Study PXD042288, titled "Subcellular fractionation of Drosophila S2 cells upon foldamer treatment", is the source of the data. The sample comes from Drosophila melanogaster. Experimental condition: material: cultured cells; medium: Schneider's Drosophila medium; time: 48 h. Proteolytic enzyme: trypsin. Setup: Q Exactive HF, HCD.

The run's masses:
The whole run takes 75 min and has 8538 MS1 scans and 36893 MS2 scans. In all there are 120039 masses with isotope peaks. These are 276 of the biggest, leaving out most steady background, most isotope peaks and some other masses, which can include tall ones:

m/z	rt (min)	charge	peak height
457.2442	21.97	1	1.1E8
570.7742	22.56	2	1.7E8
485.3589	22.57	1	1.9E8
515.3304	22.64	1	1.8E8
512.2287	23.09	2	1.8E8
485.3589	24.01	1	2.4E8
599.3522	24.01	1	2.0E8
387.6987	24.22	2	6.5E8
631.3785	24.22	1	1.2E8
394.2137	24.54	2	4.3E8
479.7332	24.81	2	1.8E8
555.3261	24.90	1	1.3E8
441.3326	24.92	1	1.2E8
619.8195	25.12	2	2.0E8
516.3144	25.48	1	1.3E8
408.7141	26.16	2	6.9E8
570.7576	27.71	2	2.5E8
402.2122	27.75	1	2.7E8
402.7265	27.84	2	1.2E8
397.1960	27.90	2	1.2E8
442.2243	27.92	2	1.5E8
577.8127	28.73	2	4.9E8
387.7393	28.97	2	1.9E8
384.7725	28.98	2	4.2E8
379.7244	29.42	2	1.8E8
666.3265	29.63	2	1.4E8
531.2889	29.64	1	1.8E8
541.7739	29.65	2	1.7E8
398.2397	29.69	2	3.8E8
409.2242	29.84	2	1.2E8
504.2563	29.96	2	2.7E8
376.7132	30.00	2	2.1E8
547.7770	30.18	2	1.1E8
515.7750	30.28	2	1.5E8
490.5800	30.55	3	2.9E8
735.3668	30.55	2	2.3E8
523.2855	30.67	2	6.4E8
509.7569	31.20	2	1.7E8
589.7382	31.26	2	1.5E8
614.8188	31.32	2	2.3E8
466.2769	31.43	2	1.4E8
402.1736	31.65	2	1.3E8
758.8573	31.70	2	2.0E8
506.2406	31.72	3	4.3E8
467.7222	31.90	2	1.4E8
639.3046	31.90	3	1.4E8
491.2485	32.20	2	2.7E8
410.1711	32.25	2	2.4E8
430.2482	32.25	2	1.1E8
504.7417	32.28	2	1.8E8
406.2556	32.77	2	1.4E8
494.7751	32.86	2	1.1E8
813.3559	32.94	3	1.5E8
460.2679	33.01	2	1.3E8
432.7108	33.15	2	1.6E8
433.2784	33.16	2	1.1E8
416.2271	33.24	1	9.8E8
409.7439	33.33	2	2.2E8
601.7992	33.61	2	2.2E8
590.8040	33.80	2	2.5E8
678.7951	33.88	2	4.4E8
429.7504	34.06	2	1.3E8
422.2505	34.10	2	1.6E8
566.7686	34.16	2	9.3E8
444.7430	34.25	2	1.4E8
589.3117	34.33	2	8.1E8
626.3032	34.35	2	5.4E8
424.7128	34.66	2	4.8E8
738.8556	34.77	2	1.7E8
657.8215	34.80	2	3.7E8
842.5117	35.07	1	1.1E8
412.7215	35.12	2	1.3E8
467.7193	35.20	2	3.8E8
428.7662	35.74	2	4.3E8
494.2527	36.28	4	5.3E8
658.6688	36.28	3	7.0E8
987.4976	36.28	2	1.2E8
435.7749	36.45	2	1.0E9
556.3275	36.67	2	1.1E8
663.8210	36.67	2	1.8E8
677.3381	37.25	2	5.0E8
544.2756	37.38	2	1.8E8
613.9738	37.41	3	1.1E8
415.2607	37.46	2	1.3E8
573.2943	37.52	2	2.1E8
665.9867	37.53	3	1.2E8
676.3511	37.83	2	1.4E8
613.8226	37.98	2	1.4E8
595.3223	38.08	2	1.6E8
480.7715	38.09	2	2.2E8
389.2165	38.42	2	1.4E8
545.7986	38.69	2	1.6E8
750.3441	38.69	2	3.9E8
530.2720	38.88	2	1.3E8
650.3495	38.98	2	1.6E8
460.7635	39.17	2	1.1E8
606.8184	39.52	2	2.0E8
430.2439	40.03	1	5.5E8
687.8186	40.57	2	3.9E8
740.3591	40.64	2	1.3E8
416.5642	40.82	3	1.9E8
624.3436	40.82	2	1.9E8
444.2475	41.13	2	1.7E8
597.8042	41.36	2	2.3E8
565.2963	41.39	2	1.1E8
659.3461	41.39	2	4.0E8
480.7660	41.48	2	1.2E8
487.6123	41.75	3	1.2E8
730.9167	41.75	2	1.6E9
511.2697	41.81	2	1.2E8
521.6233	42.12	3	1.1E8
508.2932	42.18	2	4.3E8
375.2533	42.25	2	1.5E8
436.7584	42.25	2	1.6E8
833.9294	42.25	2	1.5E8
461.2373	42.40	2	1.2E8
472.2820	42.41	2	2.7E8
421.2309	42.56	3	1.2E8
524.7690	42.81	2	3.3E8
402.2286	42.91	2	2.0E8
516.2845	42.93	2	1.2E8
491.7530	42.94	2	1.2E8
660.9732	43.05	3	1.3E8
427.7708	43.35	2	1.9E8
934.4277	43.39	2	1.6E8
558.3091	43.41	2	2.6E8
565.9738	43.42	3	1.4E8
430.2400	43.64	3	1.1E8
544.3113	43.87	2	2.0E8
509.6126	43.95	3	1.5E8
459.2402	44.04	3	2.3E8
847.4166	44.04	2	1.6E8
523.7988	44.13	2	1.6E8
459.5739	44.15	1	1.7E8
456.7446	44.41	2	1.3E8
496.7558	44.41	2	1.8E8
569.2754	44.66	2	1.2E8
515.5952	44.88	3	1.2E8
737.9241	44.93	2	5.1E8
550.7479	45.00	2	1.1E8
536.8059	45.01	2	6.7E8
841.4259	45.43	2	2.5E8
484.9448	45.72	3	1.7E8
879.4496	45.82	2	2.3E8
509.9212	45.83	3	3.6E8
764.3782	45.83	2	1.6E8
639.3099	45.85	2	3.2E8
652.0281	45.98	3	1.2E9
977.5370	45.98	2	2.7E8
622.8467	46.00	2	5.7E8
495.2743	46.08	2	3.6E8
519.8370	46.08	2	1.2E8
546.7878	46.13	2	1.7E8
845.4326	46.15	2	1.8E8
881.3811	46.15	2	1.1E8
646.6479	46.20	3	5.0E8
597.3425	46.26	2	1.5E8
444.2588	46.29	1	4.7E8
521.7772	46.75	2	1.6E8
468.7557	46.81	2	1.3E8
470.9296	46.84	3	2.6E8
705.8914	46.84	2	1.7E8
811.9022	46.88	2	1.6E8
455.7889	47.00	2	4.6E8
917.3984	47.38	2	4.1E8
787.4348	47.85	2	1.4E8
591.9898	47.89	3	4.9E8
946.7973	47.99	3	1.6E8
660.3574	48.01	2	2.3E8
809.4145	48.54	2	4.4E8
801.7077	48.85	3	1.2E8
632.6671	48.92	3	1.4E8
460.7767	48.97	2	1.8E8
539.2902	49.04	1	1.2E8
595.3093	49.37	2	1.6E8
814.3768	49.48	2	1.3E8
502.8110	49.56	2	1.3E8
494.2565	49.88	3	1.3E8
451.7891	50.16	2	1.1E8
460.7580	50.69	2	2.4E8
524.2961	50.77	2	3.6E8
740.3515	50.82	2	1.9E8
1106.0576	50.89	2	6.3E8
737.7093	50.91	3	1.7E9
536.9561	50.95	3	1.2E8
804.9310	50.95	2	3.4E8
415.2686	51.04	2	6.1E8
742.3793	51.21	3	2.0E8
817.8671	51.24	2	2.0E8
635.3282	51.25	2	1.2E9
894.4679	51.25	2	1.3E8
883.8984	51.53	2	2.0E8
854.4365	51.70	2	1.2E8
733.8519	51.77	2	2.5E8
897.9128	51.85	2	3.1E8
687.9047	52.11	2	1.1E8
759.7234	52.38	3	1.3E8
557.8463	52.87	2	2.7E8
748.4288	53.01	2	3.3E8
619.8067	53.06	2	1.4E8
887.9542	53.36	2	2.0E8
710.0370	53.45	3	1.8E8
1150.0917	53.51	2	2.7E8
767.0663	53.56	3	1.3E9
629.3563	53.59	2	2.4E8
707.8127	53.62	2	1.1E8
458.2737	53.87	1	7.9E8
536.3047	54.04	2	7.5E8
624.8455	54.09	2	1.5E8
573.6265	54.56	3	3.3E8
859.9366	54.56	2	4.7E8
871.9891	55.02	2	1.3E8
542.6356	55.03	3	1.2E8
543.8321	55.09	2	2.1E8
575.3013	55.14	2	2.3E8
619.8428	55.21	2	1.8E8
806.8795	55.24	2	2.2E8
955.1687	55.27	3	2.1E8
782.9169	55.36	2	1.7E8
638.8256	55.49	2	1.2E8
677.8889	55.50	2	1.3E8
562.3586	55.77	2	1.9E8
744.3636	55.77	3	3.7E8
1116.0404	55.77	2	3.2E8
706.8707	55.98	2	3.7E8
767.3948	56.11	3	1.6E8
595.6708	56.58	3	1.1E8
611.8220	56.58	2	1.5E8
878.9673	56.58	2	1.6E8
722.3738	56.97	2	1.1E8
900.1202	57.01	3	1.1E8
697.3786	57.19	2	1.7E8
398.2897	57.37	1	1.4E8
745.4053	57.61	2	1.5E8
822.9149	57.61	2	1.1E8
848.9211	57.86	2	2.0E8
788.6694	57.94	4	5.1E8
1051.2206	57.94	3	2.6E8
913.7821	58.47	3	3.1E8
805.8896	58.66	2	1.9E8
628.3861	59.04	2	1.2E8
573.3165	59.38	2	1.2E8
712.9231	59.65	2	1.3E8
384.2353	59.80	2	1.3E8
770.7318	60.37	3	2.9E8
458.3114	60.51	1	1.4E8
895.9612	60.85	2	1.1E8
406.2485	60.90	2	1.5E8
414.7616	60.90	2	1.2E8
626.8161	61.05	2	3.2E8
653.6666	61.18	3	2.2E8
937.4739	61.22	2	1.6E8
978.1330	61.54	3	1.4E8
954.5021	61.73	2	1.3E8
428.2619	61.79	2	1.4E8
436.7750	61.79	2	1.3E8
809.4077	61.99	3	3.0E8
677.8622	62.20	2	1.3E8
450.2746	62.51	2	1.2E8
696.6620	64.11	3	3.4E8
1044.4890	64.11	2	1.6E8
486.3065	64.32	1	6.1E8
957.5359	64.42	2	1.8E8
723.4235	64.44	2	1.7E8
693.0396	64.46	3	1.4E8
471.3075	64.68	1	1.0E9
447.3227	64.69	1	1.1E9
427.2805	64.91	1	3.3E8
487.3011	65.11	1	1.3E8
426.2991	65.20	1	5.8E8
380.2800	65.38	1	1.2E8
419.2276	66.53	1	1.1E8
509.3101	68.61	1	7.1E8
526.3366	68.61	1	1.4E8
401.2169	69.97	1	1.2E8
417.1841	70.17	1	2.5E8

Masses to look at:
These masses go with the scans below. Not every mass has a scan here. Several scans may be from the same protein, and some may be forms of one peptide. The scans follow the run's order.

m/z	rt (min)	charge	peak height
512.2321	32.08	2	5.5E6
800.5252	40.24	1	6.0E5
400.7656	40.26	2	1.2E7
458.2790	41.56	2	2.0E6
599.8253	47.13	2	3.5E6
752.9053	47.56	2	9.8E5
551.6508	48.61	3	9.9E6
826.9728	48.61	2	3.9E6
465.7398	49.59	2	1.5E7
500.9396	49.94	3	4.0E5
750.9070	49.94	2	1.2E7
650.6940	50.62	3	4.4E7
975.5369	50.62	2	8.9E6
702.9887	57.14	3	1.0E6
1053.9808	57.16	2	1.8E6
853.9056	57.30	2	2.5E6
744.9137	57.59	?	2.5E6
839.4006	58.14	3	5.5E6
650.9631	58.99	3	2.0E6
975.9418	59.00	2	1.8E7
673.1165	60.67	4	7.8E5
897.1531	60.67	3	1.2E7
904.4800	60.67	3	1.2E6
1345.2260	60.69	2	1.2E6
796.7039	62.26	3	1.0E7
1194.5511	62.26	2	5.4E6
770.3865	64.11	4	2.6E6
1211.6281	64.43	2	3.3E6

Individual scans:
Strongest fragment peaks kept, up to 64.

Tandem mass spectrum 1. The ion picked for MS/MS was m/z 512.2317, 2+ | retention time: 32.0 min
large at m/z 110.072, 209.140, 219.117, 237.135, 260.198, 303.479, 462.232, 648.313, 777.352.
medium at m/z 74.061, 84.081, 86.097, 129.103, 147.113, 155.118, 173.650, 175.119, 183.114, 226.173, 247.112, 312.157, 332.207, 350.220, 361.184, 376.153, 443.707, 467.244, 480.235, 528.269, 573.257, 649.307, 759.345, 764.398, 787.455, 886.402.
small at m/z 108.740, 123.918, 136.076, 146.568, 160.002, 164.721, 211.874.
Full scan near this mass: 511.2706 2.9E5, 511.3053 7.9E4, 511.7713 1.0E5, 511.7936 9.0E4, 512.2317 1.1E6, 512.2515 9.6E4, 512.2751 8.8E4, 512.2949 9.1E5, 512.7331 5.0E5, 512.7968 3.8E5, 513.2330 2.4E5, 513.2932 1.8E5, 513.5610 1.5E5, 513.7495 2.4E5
Leading candidate: M[+15.9949]VEWTADR [99%]
Protein: Carnosine dipeptidase 2, isoform A (Cndp2, Q8MT58)
Fragment assignments: a2 at 219.12 | y6 at 777.35 | y5 at 648.31 | y4 at 462.23 | b3 at 376.15 | b2 at 247.11 | y1 at 175.12 | immonium T at 74.06 | y3 at 361.18 | y6-H2O at 759.35 | precursor-CH4SO(2+) at 480.24 | b3-CH4SO at 312.16 | b2-CH4SO at 183.11

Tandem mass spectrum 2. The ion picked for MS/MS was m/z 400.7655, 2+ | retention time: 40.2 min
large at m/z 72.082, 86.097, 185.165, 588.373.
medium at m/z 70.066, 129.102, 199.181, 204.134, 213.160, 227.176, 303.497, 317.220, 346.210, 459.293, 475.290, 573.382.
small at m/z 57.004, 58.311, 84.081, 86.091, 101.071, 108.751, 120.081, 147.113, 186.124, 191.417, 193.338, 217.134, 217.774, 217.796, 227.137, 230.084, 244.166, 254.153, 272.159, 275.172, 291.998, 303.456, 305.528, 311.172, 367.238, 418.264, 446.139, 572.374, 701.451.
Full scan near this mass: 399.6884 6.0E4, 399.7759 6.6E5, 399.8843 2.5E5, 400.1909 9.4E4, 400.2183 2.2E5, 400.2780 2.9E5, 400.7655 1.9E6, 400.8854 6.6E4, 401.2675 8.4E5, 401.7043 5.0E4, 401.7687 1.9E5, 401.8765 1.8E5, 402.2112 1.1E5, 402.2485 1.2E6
Leading candidate: VLLGTLGK [99%]
Protein: Carnosine dipeptidase 2, isoform A (Cndp2, Q8MT58)
Fragment assignments: immonium L/I at 86.10 | a2 at 185.17 | immonium V at 72.08 | y6 at 588.37 | internal-LL-CO at 199.18 | b2 at 213.16 | y5 at 475.29 | y2 at 204.13 | y1-H2O at 129.10 | internal-LL at 227.18 | y3 at 317.22 | internal-LGT at 272.16 | y1 at 147.11 | y7 at 701.45 | immonium K-NH3 at 84.08 | y2-H2O at 186.12 | y4 at 418.26

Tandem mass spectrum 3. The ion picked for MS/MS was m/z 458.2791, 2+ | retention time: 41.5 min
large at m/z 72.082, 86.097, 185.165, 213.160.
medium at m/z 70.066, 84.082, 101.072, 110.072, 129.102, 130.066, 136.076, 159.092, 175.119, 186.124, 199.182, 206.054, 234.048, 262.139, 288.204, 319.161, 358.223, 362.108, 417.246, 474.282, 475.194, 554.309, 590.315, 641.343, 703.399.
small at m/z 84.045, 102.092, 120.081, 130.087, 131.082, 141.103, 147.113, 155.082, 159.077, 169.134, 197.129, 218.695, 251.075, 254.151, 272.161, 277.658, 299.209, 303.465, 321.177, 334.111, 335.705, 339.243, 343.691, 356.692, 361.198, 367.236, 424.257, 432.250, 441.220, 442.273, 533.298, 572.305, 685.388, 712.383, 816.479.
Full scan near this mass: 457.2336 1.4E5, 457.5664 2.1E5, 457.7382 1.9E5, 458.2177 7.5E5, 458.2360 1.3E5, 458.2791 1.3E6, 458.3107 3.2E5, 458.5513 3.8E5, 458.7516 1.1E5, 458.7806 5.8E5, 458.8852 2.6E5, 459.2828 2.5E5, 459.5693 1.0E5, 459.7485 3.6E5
Relative to scan 2, this peptide measures about 115.03 Da heavier. Shared peaks include that scan's b2. Shifted by that mass: scan 2's y1 to 262.14 (y2 here), y2 to 319.16 (y3 here), y3 to 432.25 (y4 here), y4 to 533.30 (y5 here), y5 to 590.32 (y6 here).
Leading candidate: VLLGTLGKD [99%]
Protein: Carnosine dipeptidase 2, isoform A (Cndp2, Q8MT58)
Fragment assignments: immonium L/I at 86.10 | a2 at 185.17 | immonium V at 72.08 | b2 at 213.16 | y7 at 703.40 | y6 at 590.32 | y3 at 319.16 | internal-GK at 186.12 | y2 at 262.14 | immonium K-NH3 at 84.08 | y4 at 432.25 | internal-GT-CO at 131.08 | internal-LGT-H2O at 254.15 | y5 at 533.30 | internal-LGK at 299.21 | internal-GT at 159.08 | y6-H2O at 572.31 | internal-LGT at 272.16 | y7-H2O at 685.39 | y8 at 816.48 | y7-NH3(2+) at 343.69

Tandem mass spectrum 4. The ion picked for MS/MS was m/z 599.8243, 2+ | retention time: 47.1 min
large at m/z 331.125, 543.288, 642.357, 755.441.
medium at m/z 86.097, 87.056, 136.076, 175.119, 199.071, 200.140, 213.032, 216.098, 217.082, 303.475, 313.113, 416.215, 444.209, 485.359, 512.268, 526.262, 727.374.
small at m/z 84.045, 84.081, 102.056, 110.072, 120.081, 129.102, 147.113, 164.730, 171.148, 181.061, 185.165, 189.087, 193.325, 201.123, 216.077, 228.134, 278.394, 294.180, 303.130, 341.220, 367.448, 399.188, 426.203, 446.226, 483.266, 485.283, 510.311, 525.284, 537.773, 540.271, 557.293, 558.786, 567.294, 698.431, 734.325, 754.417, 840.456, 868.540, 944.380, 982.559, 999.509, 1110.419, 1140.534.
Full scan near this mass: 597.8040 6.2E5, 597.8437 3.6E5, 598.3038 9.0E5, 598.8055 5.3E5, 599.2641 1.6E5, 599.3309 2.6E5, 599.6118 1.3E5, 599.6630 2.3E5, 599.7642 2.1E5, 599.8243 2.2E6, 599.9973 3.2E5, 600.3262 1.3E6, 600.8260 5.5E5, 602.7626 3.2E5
Leading candidate: DTNILVPGVDR [99%]
Protein: Carnosine dipeptidase 2, isoform A (Cndp2, Q8MT58)
Fragment assignments: y5 at 543.29 | y7 at 755.44 | y6 at 642.36 | b3 at 331.13 | immonium L/I at 86.10 | b4 at 444.21 | immonium N at 87.06 | b3-H2O at 313.11 | y1 at 175.12 | internal-TN at 216.10 | a4 at 416.22 | internal-NI-CO at 200.14 | b2-H2O at 199.07 | y5-NH3 at 526.26 | b2 at 217.08 | internal-NI at 228.13 | b5 at 557.29 | internal-NIL at 341.22 | a2 at 189.09 | y9 at 982.56 | b5-NH3 at 540.27 | a3 at 303.13

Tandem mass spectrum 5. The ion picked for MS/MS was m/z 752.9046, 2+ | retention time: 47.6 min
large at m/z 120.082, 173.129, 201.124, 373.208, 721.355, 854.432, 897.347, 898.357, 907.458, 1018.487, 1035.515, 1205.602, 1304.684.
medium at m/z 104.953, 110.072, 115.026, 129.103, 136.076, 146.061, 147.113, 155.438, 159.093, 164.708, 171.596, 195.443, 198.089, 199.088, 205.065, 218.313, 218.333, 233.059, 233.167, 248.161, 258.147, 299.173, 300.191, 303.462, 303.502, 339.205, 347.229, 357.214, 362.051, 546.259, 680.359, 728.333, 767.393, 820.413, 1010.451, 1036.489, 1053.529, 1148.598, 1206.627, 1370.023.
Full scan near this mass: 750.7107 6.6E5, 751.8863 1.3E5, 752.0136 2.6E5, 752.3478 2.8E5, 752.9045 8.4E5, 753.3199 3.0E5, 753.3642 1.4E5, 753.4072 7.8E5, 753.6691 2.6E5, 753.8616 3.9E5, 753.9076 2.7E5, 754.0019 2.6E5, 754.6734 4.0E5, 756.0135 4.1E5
Leading candidate: TVVGIQSVSAW[+3.9949]PEK [85%]
Protein: Carnosine dipeptidase 2, isoform A (Cndp2, Q8MT58)
Fragment assignments: b2 at 201.12 | a2 at 173.13 | y8 at 907.46 | y11 at 1205.60 | y9 at 1035.52 | y3 at 373.21 | y6 at 721.36 | y9-NH3 at 1018.49 | y12 at 1304.68 | y1-H2O at 129.10 | y7 at 820.41 | y1 at 147.11 | b4 at 357.21 | y10 at 1148.60 | b4-H2O at 339.21 | y4-NH3 at 546.26 | internal-GIQ at 299.17 | immonium W at 159.09 | b3 at 300.19 | y2-H2O at 258.15

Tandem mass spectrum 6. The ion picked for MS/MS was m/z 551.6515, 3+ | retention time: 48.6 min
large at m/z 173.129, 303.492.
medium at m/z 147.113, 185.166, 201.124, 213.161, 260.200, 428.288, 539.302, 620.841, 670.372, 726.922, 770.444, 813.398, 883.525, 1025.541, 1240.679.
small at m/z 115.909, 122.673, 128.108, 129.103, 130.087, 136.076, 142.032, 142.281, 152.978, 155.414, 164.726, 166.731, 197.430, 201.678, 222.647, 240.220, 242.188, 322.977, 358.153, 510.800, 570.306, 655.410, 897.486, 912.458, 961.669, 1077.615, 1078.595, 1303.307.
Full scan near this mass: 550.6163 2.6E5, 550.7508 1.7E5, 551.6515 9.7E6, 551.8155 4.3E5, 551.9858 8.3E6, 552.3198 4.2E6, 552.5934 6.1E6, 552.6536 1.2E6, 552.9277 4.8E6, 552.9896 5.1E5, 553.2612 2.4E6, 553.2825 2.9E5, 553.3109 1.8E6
Leading candidate: TVLVYGHLDVQPALK [99%]
Protein: Carnosine dipeptidase 2, isoform A (Cndp2, Q8MT58)
Fragment assignments: a2 at 173.13 | b2 at 201.12 | y4 at 428.29 | y7 at 770.44 | y13(2+) at 726.92 | y8 at 883.53 | y11(2+) at 620.84 | internal-VL-CO at 185.17 | internal-VL at 213.16 | y2 at 260.20 | y1 at 147.11 | y11 at 1240.68 | y10(2+) at 539.30 | y12(2+) at 670.37 | y1-H2O at 129.10 | y6 at 655.41 | y10 at 1077.62 | internal-YGH at 358.15 | y9(2+) at 510.80 | y2-H2O at 242.19 | y1-NH3 at 130.09 | immonium Y at 136.08

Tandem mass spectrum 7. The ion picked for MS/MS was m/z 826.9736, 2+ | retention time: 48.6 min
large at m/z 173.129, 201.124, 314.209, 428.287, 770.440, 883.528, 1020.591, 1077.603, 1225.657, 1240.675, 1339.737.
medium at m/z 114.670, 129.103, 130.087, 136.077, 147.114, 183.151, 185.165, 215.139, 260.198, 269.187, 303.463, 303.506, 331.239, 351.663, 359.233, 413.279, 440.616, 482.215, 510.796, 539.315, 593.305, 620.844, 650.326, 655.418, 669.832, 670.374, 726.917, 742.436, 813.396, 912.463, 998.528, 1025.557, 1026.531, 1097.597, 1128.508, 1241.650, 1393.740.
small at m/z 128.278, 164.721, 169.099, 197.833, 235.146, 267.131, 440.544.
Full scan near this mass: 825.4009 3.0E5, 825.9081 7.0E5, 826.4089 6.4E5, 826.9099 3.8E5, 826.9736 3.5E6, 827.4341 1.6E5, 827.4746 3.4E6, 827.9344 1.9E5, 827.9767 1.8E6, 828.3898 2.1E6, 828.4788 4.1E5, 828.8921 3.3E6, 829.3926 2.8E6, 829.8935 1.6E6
The same neutral mass as scan 6, at another charge and at about the same time. Shared peaks include that scan's y8, y9(2+), y10, y10(2+), y11, y11(2+), y12(2+) and y13(2+).
Leading candidate: TVLVYGHLDVQPALK [99%]
Protein: Carnosine dipeptidase 2, isoform A (Cndp2, Q8MT58)
Fragment assignments: y11 at 1240.68 | b3 at 314.21 | b2 at 201.12 | y4 at 428.29 | y10 at 1077.60 | y8 at 883.53 | b11 at 1225.66 | a2 at 173.13 | y12 at 1339.74 | y7 at 770.44 | y9 at 1020.59 | b9 at 998.53 | y13(2+) at 726.92 | y11(2+) at 620.84 | y2 at 260.20 | b10 at 1097.60 | y1 at 147.11 | y10(2+) at 539.32 | b4 at 413.28 | y12(2+) at 670.37 | y6 at 655.42 | b13 at 1393.74 | y1-H2O at 129.10 | y9(2+) at 510.80 | y1-NH3 at 130.09 | immonium Y at 136.08 | y3 at 331.24 | internal-PA at 169.10

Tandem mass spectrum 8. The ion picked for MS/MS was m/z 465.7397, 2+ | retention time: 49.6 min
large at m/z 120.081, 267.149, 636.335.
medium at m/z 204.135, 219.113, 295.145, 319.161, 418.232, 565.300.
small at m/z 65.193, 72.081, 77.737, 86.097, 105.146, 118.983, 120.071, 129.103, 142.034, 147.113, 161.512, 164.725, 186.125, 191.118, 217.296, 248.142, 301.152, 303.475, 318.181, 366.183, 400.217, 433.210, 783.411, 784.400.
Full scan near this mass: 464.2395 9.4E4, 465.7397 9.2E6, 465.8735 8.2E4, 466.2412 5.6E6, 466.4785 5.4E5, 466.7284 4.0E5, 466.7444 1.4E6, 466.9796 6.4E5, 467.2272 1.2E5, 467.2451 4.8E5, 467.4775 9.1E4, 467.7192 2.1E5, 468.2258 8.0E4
Leading candidate: FFAFVDGK [99%]
Protein: Carnosine dipeptidase 2, isoform A (Cndp2, Q8MT58)
Fragment assignments: immonium F at 120.08 | a2 at 267.15 | y6 at 636.34 | y3 at 319.16 | y2 at 204.14 | y5 at 565.30 | b2 at 295.15 | y4 at 418.23 | internal-FA at 219.11 | y7 at 783.41 | internal-FA-CO at 191.12 | b3 at 366.18 | y1-H2O at 129.10 | y3-H2O at 301.15 | immonium V at 72.08 | y1 at 147.11 | internal-AFV at 318.18 | y2-H2O at 186.13 | internal-AFVD at 433.21 | y4-H2O at 400.22

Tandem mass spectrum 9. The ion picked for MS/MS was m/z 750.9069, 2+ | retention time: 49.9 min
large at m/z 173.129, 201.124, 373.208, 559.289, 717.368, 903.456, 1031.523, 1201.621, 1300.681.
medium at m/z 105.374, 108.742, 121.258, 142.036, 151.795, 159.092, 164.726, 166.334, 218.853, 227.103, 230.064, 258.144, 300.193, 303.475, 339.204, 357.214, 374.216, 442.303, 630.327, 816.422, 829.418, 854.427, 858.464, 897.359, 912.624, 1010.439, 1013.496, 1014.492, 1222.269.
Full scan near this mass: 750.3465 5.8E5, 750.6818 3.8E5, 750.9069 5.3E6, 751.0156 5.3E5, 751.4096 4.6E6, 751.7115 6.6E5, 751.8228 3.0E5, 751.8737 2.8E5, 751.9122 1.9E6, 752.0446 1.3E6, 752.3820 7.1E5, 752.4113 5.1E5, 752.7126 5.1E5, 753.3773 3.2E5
Against scan 5, this peptide measures about 4.00 Da lighter. Shared peaks include scan 5's b2, b3, b4 and y3. Moved by the same mass: that scan's y6 to 717.37, y7 to 816.42, y8 to 903.46, y9 to 1031.52, y11 to 1201.62.
Leading candidate: TVVGIQSVSAWPEK [99%]
Protein: Carnosine dipeptidase 2, isoform A (Cndp2, Q8MT58)
Fragment assignments: y3 at 373.21 | a2 at 173.13 | b2 at 201.12 | y11 at 1201.62 | y8 at 903.46 | y9 at 1031.52 | y6 at 717.37 | y12 at 1300.68 | y4 at 559.29 | b4 at 357.21 | y9-NH3 at 1014.49 | y7 at 816.42 | immonium W at 159.09 | y5 at 630.33 | b3 at 300.19 | b4-H2O at 339.20 | y9-H2O at 1013.50 | y2-H2O at 258.14 | internal-PE at 227.10

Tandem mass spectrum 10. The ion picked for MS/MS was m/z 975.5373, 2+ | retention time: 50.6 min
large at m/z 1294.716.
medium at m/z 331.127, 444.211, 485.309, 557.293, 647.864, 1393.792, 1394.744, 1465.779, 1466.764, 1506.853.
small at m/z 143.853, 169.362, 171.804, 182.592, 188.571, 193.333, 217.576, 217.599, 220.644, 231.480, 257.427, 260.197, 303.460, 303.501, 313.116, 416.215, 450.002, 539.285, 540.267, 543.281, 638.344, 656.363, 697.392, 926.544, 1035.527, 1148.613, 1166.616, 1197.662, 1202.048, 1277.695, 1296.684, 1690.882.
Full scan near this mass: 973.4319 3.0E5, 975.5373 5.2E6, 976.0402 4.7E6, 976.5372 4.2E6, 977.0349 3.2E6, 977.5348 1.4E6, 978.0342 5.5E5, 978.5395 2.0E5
Compared with scan 4, the neutral mass is about 751.43 Da heavier. Shared peaks include scan 4's b3, b4 and b5. Shifted by that mass: that scan's y1 to 926.54 (y8 here), y5 to 1294.72 (y12 here), y6 to 1393.79 (y13 here), y7 to 1506.85 (y14 here).
Leading candidate: DTNILVPGVDRDVAPQIK [99%]
Protein: Carnosine dipeptidase 2, isoform A (Cndp2, Q8MT58)
Fragment assignments: y12 at 1294.72 | b4 at 444.21 | b5 at 557.29 | b14 at 1465.78 | y13 at 1393.79 | b3 at 331.13 | y4 at 485.31 | y14 at 1506.85 | b13 at 1394.74 | y12(2+) at 647.86 | a4 at 416.22 | b5-NH3 at 540.27 | b6 at 656.36 | y12-NH3 at 1277.70 | y11 at 1197.66 | b3-H2O at 313.12 | y8 at 926.54 | y2 at 260.20 | b16 at 1690.88 | b5-H2O at 539.29 | y13(2+) at 697.39 | b6-H2O at 638.34

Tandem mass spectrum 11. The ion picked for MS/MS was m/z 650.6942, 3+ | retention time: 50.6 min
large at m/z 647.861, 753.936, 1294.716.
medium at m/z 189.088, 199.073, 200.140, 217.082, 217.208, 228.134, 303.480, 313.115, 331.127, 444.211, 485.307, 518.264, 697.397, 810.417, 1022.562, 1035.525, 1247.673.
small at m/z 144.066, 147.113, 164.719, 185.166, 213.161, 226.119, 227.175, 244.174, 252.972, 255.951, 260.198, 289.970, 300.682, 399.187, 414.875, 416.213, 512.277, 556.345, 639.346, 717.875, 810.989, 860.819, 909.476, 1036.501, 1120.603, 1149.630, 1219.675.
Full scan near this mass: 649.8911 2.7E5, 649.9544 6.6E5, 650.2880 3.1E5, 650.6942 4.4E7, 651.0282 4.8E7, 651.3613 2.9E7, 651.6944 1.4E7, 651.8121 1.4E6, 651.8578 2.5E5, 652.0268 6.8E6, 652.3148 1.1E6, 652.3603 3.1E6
The same neutral mass as scan 10, at another charge and at about the same time. Recurring here: scan 10's b3, b4, y2, y4, y12, y12(2+) and y13(2+).
Leading candidate: DTNILVPGVDRDVAPQIK [99%]
Protein: Carnosine dipeptidase 2, isoform A (Cndp2, Q8MT58)
Fragment assignments: y12(2+) at 647.86 | y14(2+) at 753.94 | y12 at 1294.72 | b3 at 331.13 | y13(2+) at 697.40 | y4 at 485.31 | b3-H2O at 313.12 | b2-H2O at 199.07 | b4 at 444.21 | internal-NI-CO at 200.14 | b2 at 217.08 | internal-NI at 228.13 | a2 at 189.09 | y9-H2O(2+) at 512.28 | internal-PQ at 226.12 | y2 at 260.20 | a4 at 416.21 | y1 at 147.11 | y5 at 556.35 | internal-LV-CO at 185.17 | internal-LV at 213.16 | internal-IL at 227.18

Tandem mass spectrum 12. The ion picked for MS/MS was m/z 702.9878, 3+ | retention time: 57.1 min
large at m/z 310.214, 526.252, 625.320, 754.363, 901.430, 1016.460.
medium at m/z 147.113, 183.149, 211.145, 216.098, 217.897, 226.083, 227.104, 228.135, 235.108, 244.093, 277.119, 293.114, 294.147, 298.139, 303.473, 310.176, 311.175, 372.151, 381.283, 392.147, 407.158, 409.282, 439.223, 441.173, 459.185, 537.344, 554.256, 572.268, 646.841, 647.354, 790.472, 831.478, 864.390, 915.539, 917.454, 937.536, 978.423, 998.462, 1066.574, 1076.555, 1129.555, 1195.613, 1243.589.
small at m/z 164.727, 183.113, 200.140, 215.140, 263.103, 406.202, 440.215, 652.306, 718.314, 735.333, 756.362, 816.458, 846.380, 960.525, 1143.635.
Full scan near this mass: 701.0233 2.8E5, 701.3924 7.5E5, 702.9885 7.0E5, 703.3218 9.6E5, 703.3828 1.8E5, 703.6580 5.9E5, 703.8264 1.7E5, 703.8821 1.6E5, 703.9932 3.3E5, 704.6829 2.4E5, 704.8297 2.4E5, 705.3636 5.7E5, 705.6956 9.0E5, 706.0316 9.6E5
Leading candidate: NEQSIYENIDFEVSEYK [99%]
Protein: Carnosine dipeptidase 2, isoform A (Cndp2, Q8MT58)
Fragment assignments: y8 at 1016.46 | y7 at 901.43 | y4 at 526.25 | y6 at 754.36 | y5 at 625.32 | b5-H2O at 554.26 | b4-H2O at 441.17 | y2 at 310.18 | internal-NI at 228.14 | a2 at 216.10 | b2 at 244.09 | b4 at 459.19 | y1 at 147.11 | internal-YE at 293.11 | b3 at 372.15 | internal-FE at 277.12 | y9 at 1129.56 | b8 at 978.42 | internal-DF-CO at 235.11 | b5 at 572.27 | b2-H2O at 226.08 | internal-YEN at 407.16 | internal-DFE at 392.15 | y3 at 439.22 | y10 at 1243.59 | b6 at 735.33 | internal-DF at 263.10 | b6-NH3 at 718.31 | internal-NI-CO at 200.14

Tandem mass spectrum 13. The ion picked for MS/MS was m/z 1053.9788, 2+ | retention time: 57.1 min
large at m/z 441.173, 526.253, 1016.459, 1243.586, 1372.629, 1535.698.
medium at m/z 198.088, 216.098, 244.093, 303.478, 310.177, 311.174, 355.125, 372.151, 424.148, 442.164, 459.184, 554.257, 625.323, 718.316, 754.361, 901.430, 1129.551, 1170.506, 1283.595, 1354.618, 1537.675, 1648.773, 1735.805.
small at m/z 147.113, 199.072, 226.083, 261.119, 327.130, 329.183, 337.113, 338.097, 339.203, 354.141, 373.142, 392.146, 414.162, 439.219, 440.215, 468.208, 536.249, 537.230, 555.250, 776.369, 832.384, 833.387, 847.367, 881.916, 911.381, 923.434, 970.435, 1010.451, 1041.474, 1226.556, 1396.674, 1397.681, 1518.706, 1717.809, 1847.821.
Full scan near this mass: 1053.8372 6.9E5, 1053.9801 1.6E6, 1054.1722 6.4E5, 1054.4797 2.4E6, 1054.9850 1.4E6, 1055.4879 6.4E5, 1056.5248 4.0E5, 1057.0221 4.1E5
The same neutral mass as scan 12, at another charge and at about the same time. Shared peaks include that scan's y3, y4, y5, y6, y7, y8, y9 and y10.
Leading candidate: NEQSIYENIDFEVSEYK [99%]
Protein: Carnosine dipeptidase 2, isoform A (Cndp2, Q8MT58)
Fragment assignments: y12 at 1535.70 | b4-H2O at 441.17 | y4 at 526.25 | y11 at 1372.63 | y10 at 1243.59 | y8 at 1016.46 | b3 at 372.15 | y14 at 1735.81 | y7 at 901.43 | b2 at 244.09 | b4 at 459.18 | a2 at 216.10 | y5 at 625.32 | y13 at 1648.77 | b5-H2O at 554.26 | y2 at 310.18 | y6 at 754.36 | y9 at 1129.55 | b3-NH3 at 355.13 | internal-QSI-H2O at 311.17 | b4-NH3 at 442.16 | y11-H2O at 1354.62 | b2-H2O at 226.08 | y10-NH3 at 1226.56 | y3 at 439.22 | y15-H2O(2+) at 923.43 | b3-H2O at 354.14 | internal-QSI at 329.18 | internal-DFE at 392.15 | y14-H2O at 1717.81 | y1 at 147.11

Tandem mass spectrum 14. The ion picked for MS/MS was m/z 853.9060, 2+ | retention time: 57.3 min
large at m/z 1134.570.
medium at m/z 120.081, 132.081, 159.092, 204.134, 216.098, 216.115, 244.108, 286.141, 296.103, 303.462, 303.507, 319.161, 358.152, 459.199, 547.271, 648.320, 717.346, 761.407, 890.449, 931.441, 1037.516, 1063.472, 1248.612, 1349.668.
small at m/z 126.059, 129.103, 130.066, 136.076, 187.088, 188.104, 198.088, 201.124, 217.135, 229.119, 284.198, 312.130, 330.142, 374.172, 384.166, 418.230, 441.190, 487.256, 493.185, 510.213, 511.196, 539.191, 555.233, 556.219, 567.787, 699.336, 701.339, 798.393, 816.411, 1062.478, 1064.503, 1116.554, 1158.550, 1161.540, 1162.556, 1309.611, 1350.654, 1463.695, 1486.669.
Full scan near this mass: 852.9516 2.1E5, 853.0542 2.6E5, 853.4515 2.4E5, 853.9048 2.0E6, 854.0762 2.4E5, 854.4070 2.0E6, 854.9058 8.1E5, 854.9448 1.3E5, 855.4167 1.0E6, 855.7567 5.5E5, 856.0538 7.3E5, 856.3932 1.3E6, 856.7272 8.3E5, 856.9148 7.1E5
Leading candidate: GWNTNPFELTEVDGK [99%]
Protein: Carnosine dipeptidase 2, isoform A (Cndp2, Q8MT58)
Fragment assignments: y10 at 1134.57 | b2 at 244.11 | y6 at 648.32 | y11 at 1248.61 | y7 at 761.41 | y3 at 319.16 | y8 at 890.45 | y5 at 547.27 | y12 at 1349.67 | a2 at 216.12 | internal-NT at 216.10 | y2 at 204.13 | internal-PFELTE at 717.35 | immonium W at 159.09 | immonium F at 120.08 | b3 at 358.15 | y9 at 1037.52 | b4 at 459.20 | internal-PFEL at 487.26 | internal-EV at 229.12 | y1-H2O at 129.10 | b4-H2O at 441.19 | b5-NH3 at 556.22 | internal-PFE at 374.17 | y4 at 418.23 | internal-NT-H2O at 198.09 | internal-EV-CO at 201.12 | y10-H2O at 1116.55 | y13 at 1463.70 | y10(2+) at 567.79 | b5-H2O at 555.23 | internal-NT-CO at 188.10 | internal-NTN-H2O at 312.13 | internal-NTN at 330.14

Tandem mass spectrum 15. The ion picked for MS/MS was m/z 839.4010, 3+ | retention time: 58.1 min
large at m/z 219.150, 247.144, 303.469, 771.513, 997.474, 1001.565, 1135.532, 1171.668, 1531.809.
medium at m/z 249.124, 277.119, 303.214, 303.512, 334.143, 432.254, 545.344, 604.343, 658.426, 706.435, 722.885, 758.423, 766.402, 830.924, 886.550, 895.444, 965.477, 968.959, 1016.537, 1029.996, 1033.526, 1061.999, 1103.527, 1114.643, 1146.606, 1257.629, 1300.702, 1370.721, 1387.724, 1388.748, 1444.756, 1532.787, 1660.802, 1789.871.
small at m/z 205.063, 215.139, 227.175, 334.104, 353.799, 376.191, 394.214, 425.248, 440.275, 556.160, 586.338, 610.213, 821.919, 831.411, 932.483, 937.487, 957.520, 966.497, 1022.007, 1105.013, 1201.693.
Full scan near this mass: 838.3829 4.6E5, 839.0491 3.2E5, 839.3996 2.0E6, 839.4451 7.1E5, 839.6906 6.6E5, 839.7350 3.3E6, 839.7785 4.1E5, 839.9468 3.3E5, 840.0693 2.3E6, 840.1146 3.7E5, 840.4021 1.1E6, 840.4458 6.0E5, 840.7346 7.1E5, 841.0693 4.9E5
Leading candidate: FVFEGM[+15.9949]EESGSEGLDDLLLERK [99%]
Protein: Carnosine dipeptidase 2, isoform A (Cndp2, Q8MT58)
Fragment assignments: a2 at 219.15 | b2 at 247.14 | y18(2+) at 997.47 | y10 at 1171.67 | y20(2+) at 1135.53 | y8 at 1001.57 | y6 at 771.51 | y14 at 1531.81 | y4 at 545.34 | y7 at 886.55 | y14(2+) at 766.40 | y19(2+) at 1062.00 | y20-CH4SO(2+) at 1103.53 | y16(2+) at 895.44 | y5 at 658.43 | y18-CH4SO(2+) at 965.48 | y13 at 1444.76 | internal-FE at 277.12 | y19-CH4SO(2+) at 1030.00 | y15(2+) at 830.92 | internal-FE-CO at 249.12 | y2 at 303.21 | y3 at 432.25 | y12 at 1387.72 | y13(2+) at 722.89 | y11 at 1300.70 | y16 at 1789.87 | y9 at 1114.64 | y12-NH3 at 1370.72 | y17(2+) at 968.96 | y15-H2O(2+) at 821.92 | b3 at 394.21 | y10(2+) at 586.34 | internal-GM[+15.9949] at 205.06 | internal-LL at 227.18

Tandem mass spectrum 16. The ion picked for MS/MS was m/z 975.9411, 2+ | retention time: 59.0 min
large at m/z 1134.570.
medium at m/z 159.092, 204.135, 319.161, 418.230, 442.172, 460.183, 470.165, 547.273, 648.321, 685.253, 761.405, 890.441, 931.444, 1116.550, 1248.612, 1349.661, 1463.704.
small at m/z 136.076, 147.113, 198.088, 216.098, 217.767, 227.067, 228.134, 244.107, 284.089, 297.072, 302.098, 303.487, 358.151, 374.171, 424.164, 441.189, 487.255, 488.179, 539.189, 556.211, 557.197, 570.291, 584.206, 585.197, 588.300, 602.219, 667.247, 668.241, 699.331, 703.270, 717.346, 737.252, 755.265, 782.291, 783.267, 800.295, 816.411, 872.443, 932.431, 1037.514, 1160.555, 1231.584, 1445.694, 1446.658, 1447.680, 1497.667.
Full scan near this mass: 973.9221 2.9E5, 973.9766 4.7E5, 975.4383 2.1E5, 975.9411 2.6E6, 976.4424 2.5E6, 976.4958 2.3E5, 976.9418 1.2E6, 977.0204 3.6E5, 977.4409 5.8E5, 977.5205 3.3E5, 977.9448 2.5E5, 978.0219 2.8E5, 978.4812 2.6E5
Relative to scan 14, this peptide measures about 244.07 Da heavier. Recurring here: that scan's y6, y7, y8, y9, y10, y11, y12 and y13. Shifted by that mass: scan 14's b2 to 488.18 (b4 here), b3 to 602.22 (b5 here), b4 to 703.27 (b6 here).
Leading candidate: EDGWNTNPFELTEVDGK [99%]
Protein: Carnosine dipeptidase 2, isoform A (Cndp2, Q8MT58)
Fragment assignments: y10 at 1134.57 | y11 at 1248.61 | y13 at 1463.70 | y6 at 648.32 | y12 at 1349.66 | y7 at 761.41 | immonium W at 159.09 | y3 at 319.16 | y5 at 547.27 | y2 at 204.14 | y8 at 890.44 | y4 at 418.23 | a4 at 460.18 | y10-H2O at 1116.55 | b6-H2O at 685.25 | b4-H2O at 470.17 | b3 at 302.10 | y9 at 1037.51 | internal-PFELTE at 717.35 | internal-PFE at 374.17 | internal-GW at 244.11 | b5 at 602.22 | internal-NT at 216.10 | internal-PFEL at 487.26 | y11-NH3 at 1231.58 | b2-H2O at 227.07 | y1 at 147.11 | y13-H2O at 1445.69 | b5-H2O at 584.21 | internal-GWN at 358.15 | y8-H2O at 872.44 | internal-PFELT at 588.30 | b5-NH3 at 585.20 | b6 at 703.27 | b3-H2O at 284.09 | b4 at 488.18 | internal-NT-H2O at 198.09

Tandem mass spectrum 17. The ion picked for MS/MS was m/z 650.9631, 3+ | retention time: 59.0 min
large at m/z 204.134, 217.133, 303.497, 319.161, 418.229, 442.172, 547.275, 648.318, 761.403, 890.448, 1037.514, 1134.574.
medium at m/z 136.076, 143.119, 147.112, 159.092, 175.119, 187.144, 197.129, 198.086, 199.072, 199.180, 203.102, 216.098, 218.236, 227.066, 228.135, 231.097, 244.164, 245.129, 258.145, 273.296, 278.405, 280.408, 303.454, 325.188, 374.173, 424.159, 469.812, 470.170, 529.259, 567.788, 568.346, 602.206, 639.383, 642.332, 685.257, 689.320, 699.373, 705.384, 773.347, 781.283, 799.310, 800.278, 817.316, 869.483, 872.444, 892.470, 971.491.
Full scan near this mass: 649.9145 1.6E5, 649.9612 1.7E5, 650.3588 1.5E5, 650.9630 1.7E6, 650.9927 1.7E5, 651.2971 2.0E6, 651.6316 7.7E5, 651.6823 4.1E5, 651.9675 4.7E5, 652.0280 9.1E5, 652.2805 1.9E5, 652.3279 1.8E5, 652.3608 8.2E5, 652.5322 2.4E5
Same neutral mass as scan 16, in a different charge state and at about the same time. Shared peaks include that scan's y3, y4, y5, y6, y7, y8, y9 and y10.
Leading candidate: EDGWNTNPFELTEVDGK [99%]
Protein: Carnosine dipeptidase 2, isoform A (Cndp2, Q8MT58)
Fragment assignments: y8 at 890.45 | y6 at 648.32 | y7 at 761.40 | y10 at 1134.57 | y2 at 204.13 | y5 at 547.28 | y4 at 418.23 | internal-PF-CO at 217.13 | y3 at 319.16 | y9 at 1037.51 | b2-H2O at 227.07 | immonium W at 159.09 | b7 at 817.32 | b4-H2O at 470.17 | y8-H2O at 872.44 | internal-PFE at 374.17 | b7-NH3 at 800.28 | b6-H2O at 685.26 | b7-H2O at 799.31 | internal-TE at 231.10 | internal-NT at 216.10 | y1 at 147.11 | y10(2+) at 567.79 | internal-PF at 245.13 | internal-NT-H2O at 198.09 | internal-TE-CO at 203.10 | y5-H2O at 529.26

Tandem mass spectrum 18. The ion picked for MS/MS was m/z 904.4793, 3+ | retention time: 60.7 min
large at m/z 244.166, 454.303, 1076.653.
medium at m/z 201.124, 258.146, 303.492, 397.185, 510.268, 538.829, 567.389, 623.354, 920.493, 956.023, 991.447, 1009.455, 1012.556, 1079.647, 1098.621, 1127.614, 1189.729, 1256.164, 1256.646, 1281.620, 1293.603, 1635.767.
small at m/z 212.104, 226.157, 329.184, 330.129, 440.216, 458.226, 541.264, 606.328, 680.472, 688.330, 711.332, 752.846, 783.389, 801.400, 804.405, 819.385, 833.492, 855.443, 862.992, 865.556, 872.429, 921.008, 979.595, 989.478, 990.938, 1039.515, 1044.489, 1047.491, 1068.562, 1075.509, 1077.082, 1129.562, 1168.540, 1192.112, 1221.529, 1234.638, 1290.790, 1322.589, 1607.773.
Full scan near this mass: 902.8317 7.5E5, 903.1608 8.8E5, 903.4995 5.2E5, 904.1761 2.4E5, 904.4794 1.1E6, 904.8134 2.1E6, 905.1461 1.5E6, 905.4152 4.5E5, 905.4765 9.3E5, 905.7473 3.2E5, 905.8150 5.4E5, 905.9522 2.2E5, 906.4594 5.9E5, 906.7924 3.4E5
Leading candidate: SLGAETELADVGQQTLPNGQIIPLPK with a sodium ion in place of a proton (+21.982 Da) (unlocalised) [90%]
Protein: Carnosine dipeptidase 2, isoform A (Cndp2, Q8MT58)
Fragment assignments: y10 at 1076.65 | y4 at 454.30 | y2 at 244.17 | b3 at 258.15 | internal-PNGQII at 623.35 | y24(2+) at 1256.16 | y21(2+) at 1127.61 | y10(2+) at 538.83 | y18(2+) at 956.02 | b10 at 1009.46 | b2 at 201.12 | y19(2+) at 1012.56 | b16 at 1635.77 | b10-H2O at 991.45 | y17(2+) at 920.49 | y5 at 567.39 | internal-PNGQ at 397.19 | internal-PNGQI at 510.27 | b13 at 1293.60 | y11 at 1189.73 | y20(2+) at 1077.08 | b5 at 458.23 | y22(2+) at 1192.11 | b9 at 872.43 | internal-PN at 212.10 | b4 at 329.18 | y12 at 1290.79 | y20-NH3(2+) at 1068.56 | b5-H2O at 440.22 | y6 at 680.47 | b8 at 801.40 | y9 at 979.60 | y8 at 865.56 | y2-H2O at 226.16 | b6-H2O at 541.26 | b8-H2O at 783.39

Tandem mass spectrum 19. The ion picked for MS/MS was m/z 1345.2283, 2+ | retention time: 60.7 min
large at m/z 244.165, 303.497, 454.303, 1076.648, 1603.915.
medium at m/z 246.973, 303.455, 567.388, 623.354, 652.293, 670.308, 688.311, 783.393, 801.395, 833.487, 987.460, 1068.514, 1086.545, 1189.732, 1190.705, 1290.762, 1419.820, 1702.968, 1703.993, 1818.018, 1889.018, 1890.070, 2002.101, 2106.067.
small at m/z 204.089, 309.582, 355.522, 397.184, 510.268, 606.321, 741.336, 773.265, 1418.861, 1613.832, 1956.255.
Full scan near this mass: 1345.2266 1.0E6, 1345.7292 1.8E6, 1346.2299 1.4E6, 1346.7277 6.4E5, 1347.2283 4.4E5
Compared with scan 18, the neutral mass is about 21.97 Da lighter. Recurring here: scan 18's b8, y2, y4, y5, y10, y11 and y12. Moved by the same mass: that scan's b10 to 987.46.
Leading candidate: SLGAETELADVGQQTLPNGQIIPLPK [90%]
Protein: Carnosine dipeptidase 2, isoform A (Cndp2, Q8MT58)
Fragment assignments: y10 at 1076.65 | y15 at 1603.92 | y4 at 454.30 | y2 at 244.17 | internal-PNGQII at 623.35 | b7-H2O at 670.31 | b10 at 987.46 | y5 at 567.39 | y18 at 1889.02 | y16 at 1702.97 | y12 at 1290.76 | y17 at 1818.02 | b11-H2O at 1068.51 | y11 at 1189.73 | b11 at 1086.55 | y19 at 2002.10 | b7 at 688.31 | b8-H2O at 783.39 | b8 at 801.40 | b21-NH3 at 2106.07 | internal-PNGQ at 397.18 | y13 at 1418.86 | internal-PNGQI at 510.27 | b16 at 1613.83

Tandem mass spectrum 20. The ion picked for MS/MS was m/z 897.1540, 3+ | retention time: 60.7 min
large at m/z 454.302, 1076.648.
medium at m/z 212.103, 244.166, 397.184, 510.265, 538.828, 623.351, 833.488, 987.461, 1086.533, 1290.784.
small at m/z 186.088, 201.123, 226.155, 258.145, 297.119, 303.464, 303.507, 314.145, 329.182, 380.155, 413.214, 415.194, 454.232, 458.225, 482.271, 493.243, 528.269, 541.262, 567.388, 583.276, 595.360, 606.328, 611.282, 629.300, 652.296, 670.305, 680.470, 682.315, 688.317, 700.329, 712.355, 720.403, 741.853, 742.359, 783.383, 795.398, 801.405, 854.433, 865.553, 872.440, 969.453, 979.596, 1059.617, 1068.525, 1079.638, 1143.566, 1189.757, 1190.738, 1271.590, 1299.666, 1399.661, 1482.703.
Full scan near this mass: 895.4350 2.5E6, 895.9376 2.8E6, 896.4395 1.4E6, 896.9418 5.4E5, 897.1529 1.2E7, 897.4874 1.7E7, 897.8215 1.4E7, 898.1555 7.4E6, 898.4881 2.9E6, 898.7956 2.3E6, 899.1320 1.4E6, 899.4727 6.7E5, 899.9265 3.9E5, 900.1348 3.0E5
Same neutral mass as scan 19, in a different charge state and at about the same time. Recurring here: that scan's b8, b10, b11, y2, y4, y5, y10 and y12.
Leading candidate: SLGAETELADVGQQTLPNGQIIPLPK [99%]
Protein: Carnosine dipeptidase 2, isoform A (Cndp2, Q8MT58)
Fragment assignments: y10 at 1076.65 | y4 at 454.30 | y2 at 244.17 | internal-PNGQ at 397.18 | internal-PNGQII at 623.35 | y10(2+) at 538.83 | b11 at 1086.53 | b10 at 987.46 | y12 at 1290.78 | internal-PNGQI at 510.27 | internal-PN at 212.10 | b11-H2O at 1068.53 | y5 at 567.39 | b8-H2O at 783.38 | b7-H2O at 670.31 | b3 at 258.15 | b8 at 801.41 | y8 at 865.55 | y9 at 979.60 | b9-H2O at 854.43 | y10-NH3 at 1059.62 | y6 at 680.47 | b7 at 688.32 | internal-GQ at 186.09 | b2 at 201.12 | b5 at 458.23 | b9 at 872.44 | b15-H2O at 1482.70 | b4 at 329.18 | y2-H2O at 226.16 | internal-GQQT at 415.19 | b6-H2O at 541.26 | internal-VGQQ at 413.21 | b10-H2O at 969.45 | internal-GQQ at 314.15 | b12 at 1143.57 | b14 at 1399.66

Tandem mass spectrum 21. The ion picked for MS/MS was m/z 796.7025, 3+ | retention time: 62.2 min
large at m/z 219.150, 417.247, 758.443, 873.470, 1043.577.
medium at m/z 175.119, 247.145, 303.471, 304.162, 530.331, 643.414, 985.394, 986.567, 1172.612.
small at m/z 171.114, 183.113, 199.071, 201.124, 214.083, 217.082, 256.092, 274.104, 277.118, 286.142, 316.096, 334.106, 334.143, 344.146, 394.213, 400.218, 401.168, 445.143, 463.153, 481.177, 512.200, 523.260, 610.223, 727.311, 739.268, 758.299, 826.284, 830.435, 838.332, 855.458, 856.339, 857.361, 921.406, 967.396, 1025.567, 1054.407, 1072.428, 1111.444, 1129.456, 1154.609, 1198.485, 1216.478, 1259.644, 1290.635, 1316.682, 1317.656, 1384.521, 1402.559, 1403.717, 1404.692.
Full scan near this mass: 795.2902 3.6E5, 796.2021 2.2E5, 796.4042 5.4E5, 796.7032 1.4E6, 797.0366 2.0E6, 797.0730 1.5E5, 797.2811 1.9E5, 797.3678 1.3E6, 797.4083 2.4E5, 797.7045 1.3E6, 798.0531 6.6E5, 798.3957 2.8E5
Relative to scan 15, this peptide measures about 128.10 Da lighter. The peaks in common include scan 15's b2 and b3. Shifted by that mass: scan 15's y2 to 175.12 (y1 here), y3 to 304.16 (y2 here), y4 to 417.25 (y3 here), y5 to 530.33 (y4 here), y6 to 643.41 (y5 here).
Leading candidate: FVFEGM[+15.9949]EESGSEGLDDLLLER [99%]
Protein: Carnosine dipeptidase 2, isoform A (Cndp2, Q8MT58)
Fragment assignments: y7 at 873.47 | y9 at 1043.58 | y6 at 758.44 | y3 at 417.25 | a2 at 219.15 | y4 at 530.33 | y5 at 643.41 | b2 at 247.15 | y1 at 175.12 | y8 at 986.57 | y2 at 304.16 | y10 at 1172.61 | b8 at 985.39 | internal-ES-H2O at 199.07 | y12 at 1316.68 | b7 at 856.34 | b13 at 1402.56 | y11 at 1259.64 | y13 at 1403.72 | internal-FE at 277.12 | y10-H2O at 1154.61 | b4 at 523.26 | b6 at 727.31 | b11-H2O at 1198.49 | b3 at 394.21 | internal-GLDD at 401.17 | internal-LDD at 344.15 | internal-ES at 217.08 | internal-EGM[+15.9949]-H2O at 316.10 | internal-EGM[+15.9949] at 334.11 | y7-H2O at 855.46 | b10 at 1129.46 | b11 at 1216.48 | b13-H2O at 1384.52 | internal-ESG at 274.10 | y9-H2O at 1025.57 | internal-EGM[+15.9949]E at 463.15 | internal-FEGM[+15.9949] at 481.18 | b9 at 1072.43 | internal-GLD at 286.14 | b10-H2O at 1111.44 | b8-H2O at 967.40 | internal-GL at 171.11 | internal-ESG-H2O at 256.09 | internal-FEG at 334.14 | b7-H2O at 838.33 | b9-H2O at 1054.41 | y3-NH3 at 400.22 | b8-CH4SO at 921.41

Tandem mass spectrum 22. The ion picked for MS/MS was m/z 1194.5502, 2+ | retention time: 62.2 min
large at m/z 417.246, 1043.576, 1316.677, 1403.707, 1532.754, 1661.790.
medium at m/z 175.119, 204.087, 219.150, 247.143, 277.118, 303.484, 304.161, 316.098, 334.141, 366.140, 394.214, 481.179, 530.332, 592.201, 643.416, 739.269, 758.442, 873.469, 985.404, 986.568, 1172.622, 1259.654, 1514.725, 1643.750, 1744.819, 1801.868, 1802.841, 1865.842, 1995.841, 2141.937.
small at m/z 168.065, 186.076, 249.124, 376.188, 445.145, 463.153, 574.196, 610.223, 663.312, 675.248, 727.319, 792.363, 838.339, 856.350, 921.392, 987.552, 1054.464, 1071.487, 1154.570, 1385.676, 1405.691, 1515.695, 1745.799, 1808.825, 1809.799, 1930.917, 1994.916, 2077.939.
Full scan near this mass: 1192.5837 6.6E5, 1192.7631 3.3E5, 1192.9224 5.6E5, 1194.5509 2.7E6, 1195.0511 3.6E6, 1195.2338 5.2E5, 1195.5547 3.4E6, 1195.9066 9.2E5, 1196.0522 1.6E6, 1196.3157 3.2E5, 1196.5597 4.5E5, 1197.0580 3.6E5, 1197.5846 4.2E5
Same neutral mass as scan 21, at another charge and at about the same time. The peaks in common include scan 21's y6, y7, y8, y9, y10, y11, y12 and y13.
Leading candidate: FVFEGM[+15.9949]EESGSEGLDDLLLER [99%]
Protein: Carnosine dipeptidase 2, isoform A (Cndp2, Q8MT58)
Fragment assignments: y13 at 1403.71 | y12 at 1316.68 | y9 at 1043.58 | y14 at 1532.75 | y15 at 1661.79 | y3 at 417.25 | y11 at 1259.65 | y7 at 873.47 | y6 at 758.44 | y5 at 643.42 | b2 at 247.14 | y10 at 1172.62 | y17 at 1865.84 | y2 at 304.16 | a2 at 219.15 | y4 at 530.33 | y1 at 175.12 | internal-FE at 277.12 | y14-H2O at 1514.73 | internal-FEGM[+15.9949] at 481.18 | b3 at 394.21 | internal-FEG at 334.14 | y16-CH4SO at 1744.82 | b8 at 985.40 | y19 at 2141.94 | y8 at 986.57 | y13-H2O at 1385.68 | y16 at 1808.83 | y18 at 1994.92 | b6-CH4SO at 663.31 | internal-EGM[+15.9949]E at 463.15 | b7-H2O at 838.34 | y19(2+) at 1071.49 | b7 at 856.35 | internal-VFE at 376.19 | internal-FE-CO at 249.12 | b7-CH4SO at 792.36 | b6 at 727.32

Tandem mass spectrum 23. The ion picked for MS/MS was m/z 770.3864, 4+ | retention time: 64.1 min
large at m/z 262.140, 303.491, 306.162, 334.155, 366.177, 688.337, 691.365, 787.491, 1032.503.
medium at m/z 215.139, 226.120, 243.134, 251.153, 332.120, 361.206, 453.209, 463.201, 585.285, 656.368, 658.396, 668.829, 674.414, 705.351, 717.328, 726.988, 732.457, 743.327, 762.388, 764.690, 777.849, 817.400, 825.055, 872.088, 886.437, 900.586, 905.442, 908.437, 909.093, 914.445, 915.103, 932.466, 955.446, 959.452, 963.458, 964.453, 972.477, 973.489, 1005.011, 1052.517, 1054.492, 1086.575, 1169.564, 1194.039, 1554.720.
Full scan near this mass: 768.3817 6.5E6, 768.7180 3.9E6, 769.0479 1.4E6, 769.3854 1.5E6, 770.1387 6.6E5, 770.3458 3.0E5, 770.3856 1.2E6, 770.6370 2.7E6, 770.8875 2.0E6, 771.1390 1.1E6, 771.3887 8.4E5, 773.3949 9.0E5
Leading candidate: DLHSGVFGGTVHEAM[+15.9949]PDLC[+58.0055]HLLSILVDK at M+1 [90%]
Protein: Carnosine dipeptidase 2, isoform A (Cndp2, Q8MT58)
Fragment assignments: b3 at 366.18 | y2 at 262.14 | y7 at 787.49 | b11-H2O at 1052.52 | y8 at 900.59 | b15(2+) at 777.85 | y3 at 361.21 | y6 at 674.41 | y11(2+) at 656.37 | b15 at 1554.72 | b4 at 453.21 | b13(2+) at 668.83

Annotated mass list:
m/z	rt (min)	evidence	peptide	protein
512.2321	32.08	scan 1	M[+15.9949]VEWTADR	Cndp2
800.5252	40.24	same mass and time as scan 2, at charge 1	VLLGTLGK	Cndp2
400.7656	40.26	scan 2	VLLGTLGK	Cndp2
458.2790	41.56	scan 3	VLLGTLGKD	Cndp2
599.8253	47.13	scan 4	DTNILVPGVDR	Cndp2
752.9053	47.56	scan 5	TVVGIQSVSAW[+3.9949]PEK	Cndp2
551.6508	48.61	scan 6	TVLVYGHLDVQPALK	Cndp2
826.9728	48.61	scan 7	TVLVYGHLDVQPALK	Cndp2
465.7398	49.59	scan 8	FFAFVDGK	Cndp2
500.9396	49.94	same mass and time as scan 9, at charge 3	TVVGIQSVSAWPEK	Cndp2
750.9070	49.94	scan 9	TVVGIQSVSAWPEK	Cndp2
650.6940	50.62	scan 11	DTNILVPGVDRDVAPQIK	Cndp2
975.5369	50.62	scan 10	DTNILVPGVDRDVAPQIK	Cndp2
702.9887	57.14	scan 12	NEQSIYENIDFEVSEYK	Cndp2
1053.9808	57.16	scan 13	NEQSIYENIDFEVSEYK	Cndp2
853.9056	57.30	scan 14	GWNTNPFELTEVDGK	Cndp2
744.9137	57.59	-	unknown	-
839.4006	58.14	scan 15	FVFEGM[+15.9949]EESGSEGLDDLLLERK	Cndp2
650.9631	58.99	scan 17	EDGWNTNPFELTEVDGK	Cndp2
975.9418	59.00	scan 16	EDGWNTNPFELTEVDGK	Cndp2
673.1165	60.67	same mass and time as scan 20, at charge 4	SLGAETELADVGQQTLPNGQIIPLPK	Cndp2
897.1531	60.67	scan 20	SLGAETELADVGQQTLPNGQIIPLPK	Cndp2
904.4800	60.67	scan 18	SLGAETELADVGQQTLPNGQIIPLPK + a sodium ion in place of a proton (+21.982 Da) (site open)	Cndp2
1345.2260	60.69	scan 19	SLGAETELADVGQQTLPNGQIIPLPK	Cndp2
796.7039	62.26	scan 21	FVFEGM[+15.9949]EESGSEGLDDLLLER	Cndp2
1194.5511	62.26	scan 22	FVFEGM[+15.9949]EESGSEGLDDLLLER	Cndp2
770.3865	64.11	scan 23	DLHSGVFGGTVHEAM[+15.9949]PDLC[+58.0055]HLLSILVDK at M+1	Cndp2
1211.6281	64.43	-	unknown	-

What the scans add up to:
- Scans 1, 2, 3, 4, 5, 6, 7, 8, 9, 10, 11, 12, 13, 14, 15, 16, 17, 18, 19, 20, 21, 22 and 23: 15 peptides of Carnosine dipeptidase 2, isoform A (Cndp2, Q8MT58). These scans cover residues 11-18, 28-41, 48-55, 58-92, 97-128, 164-185 and 230-292 of its 478 residues.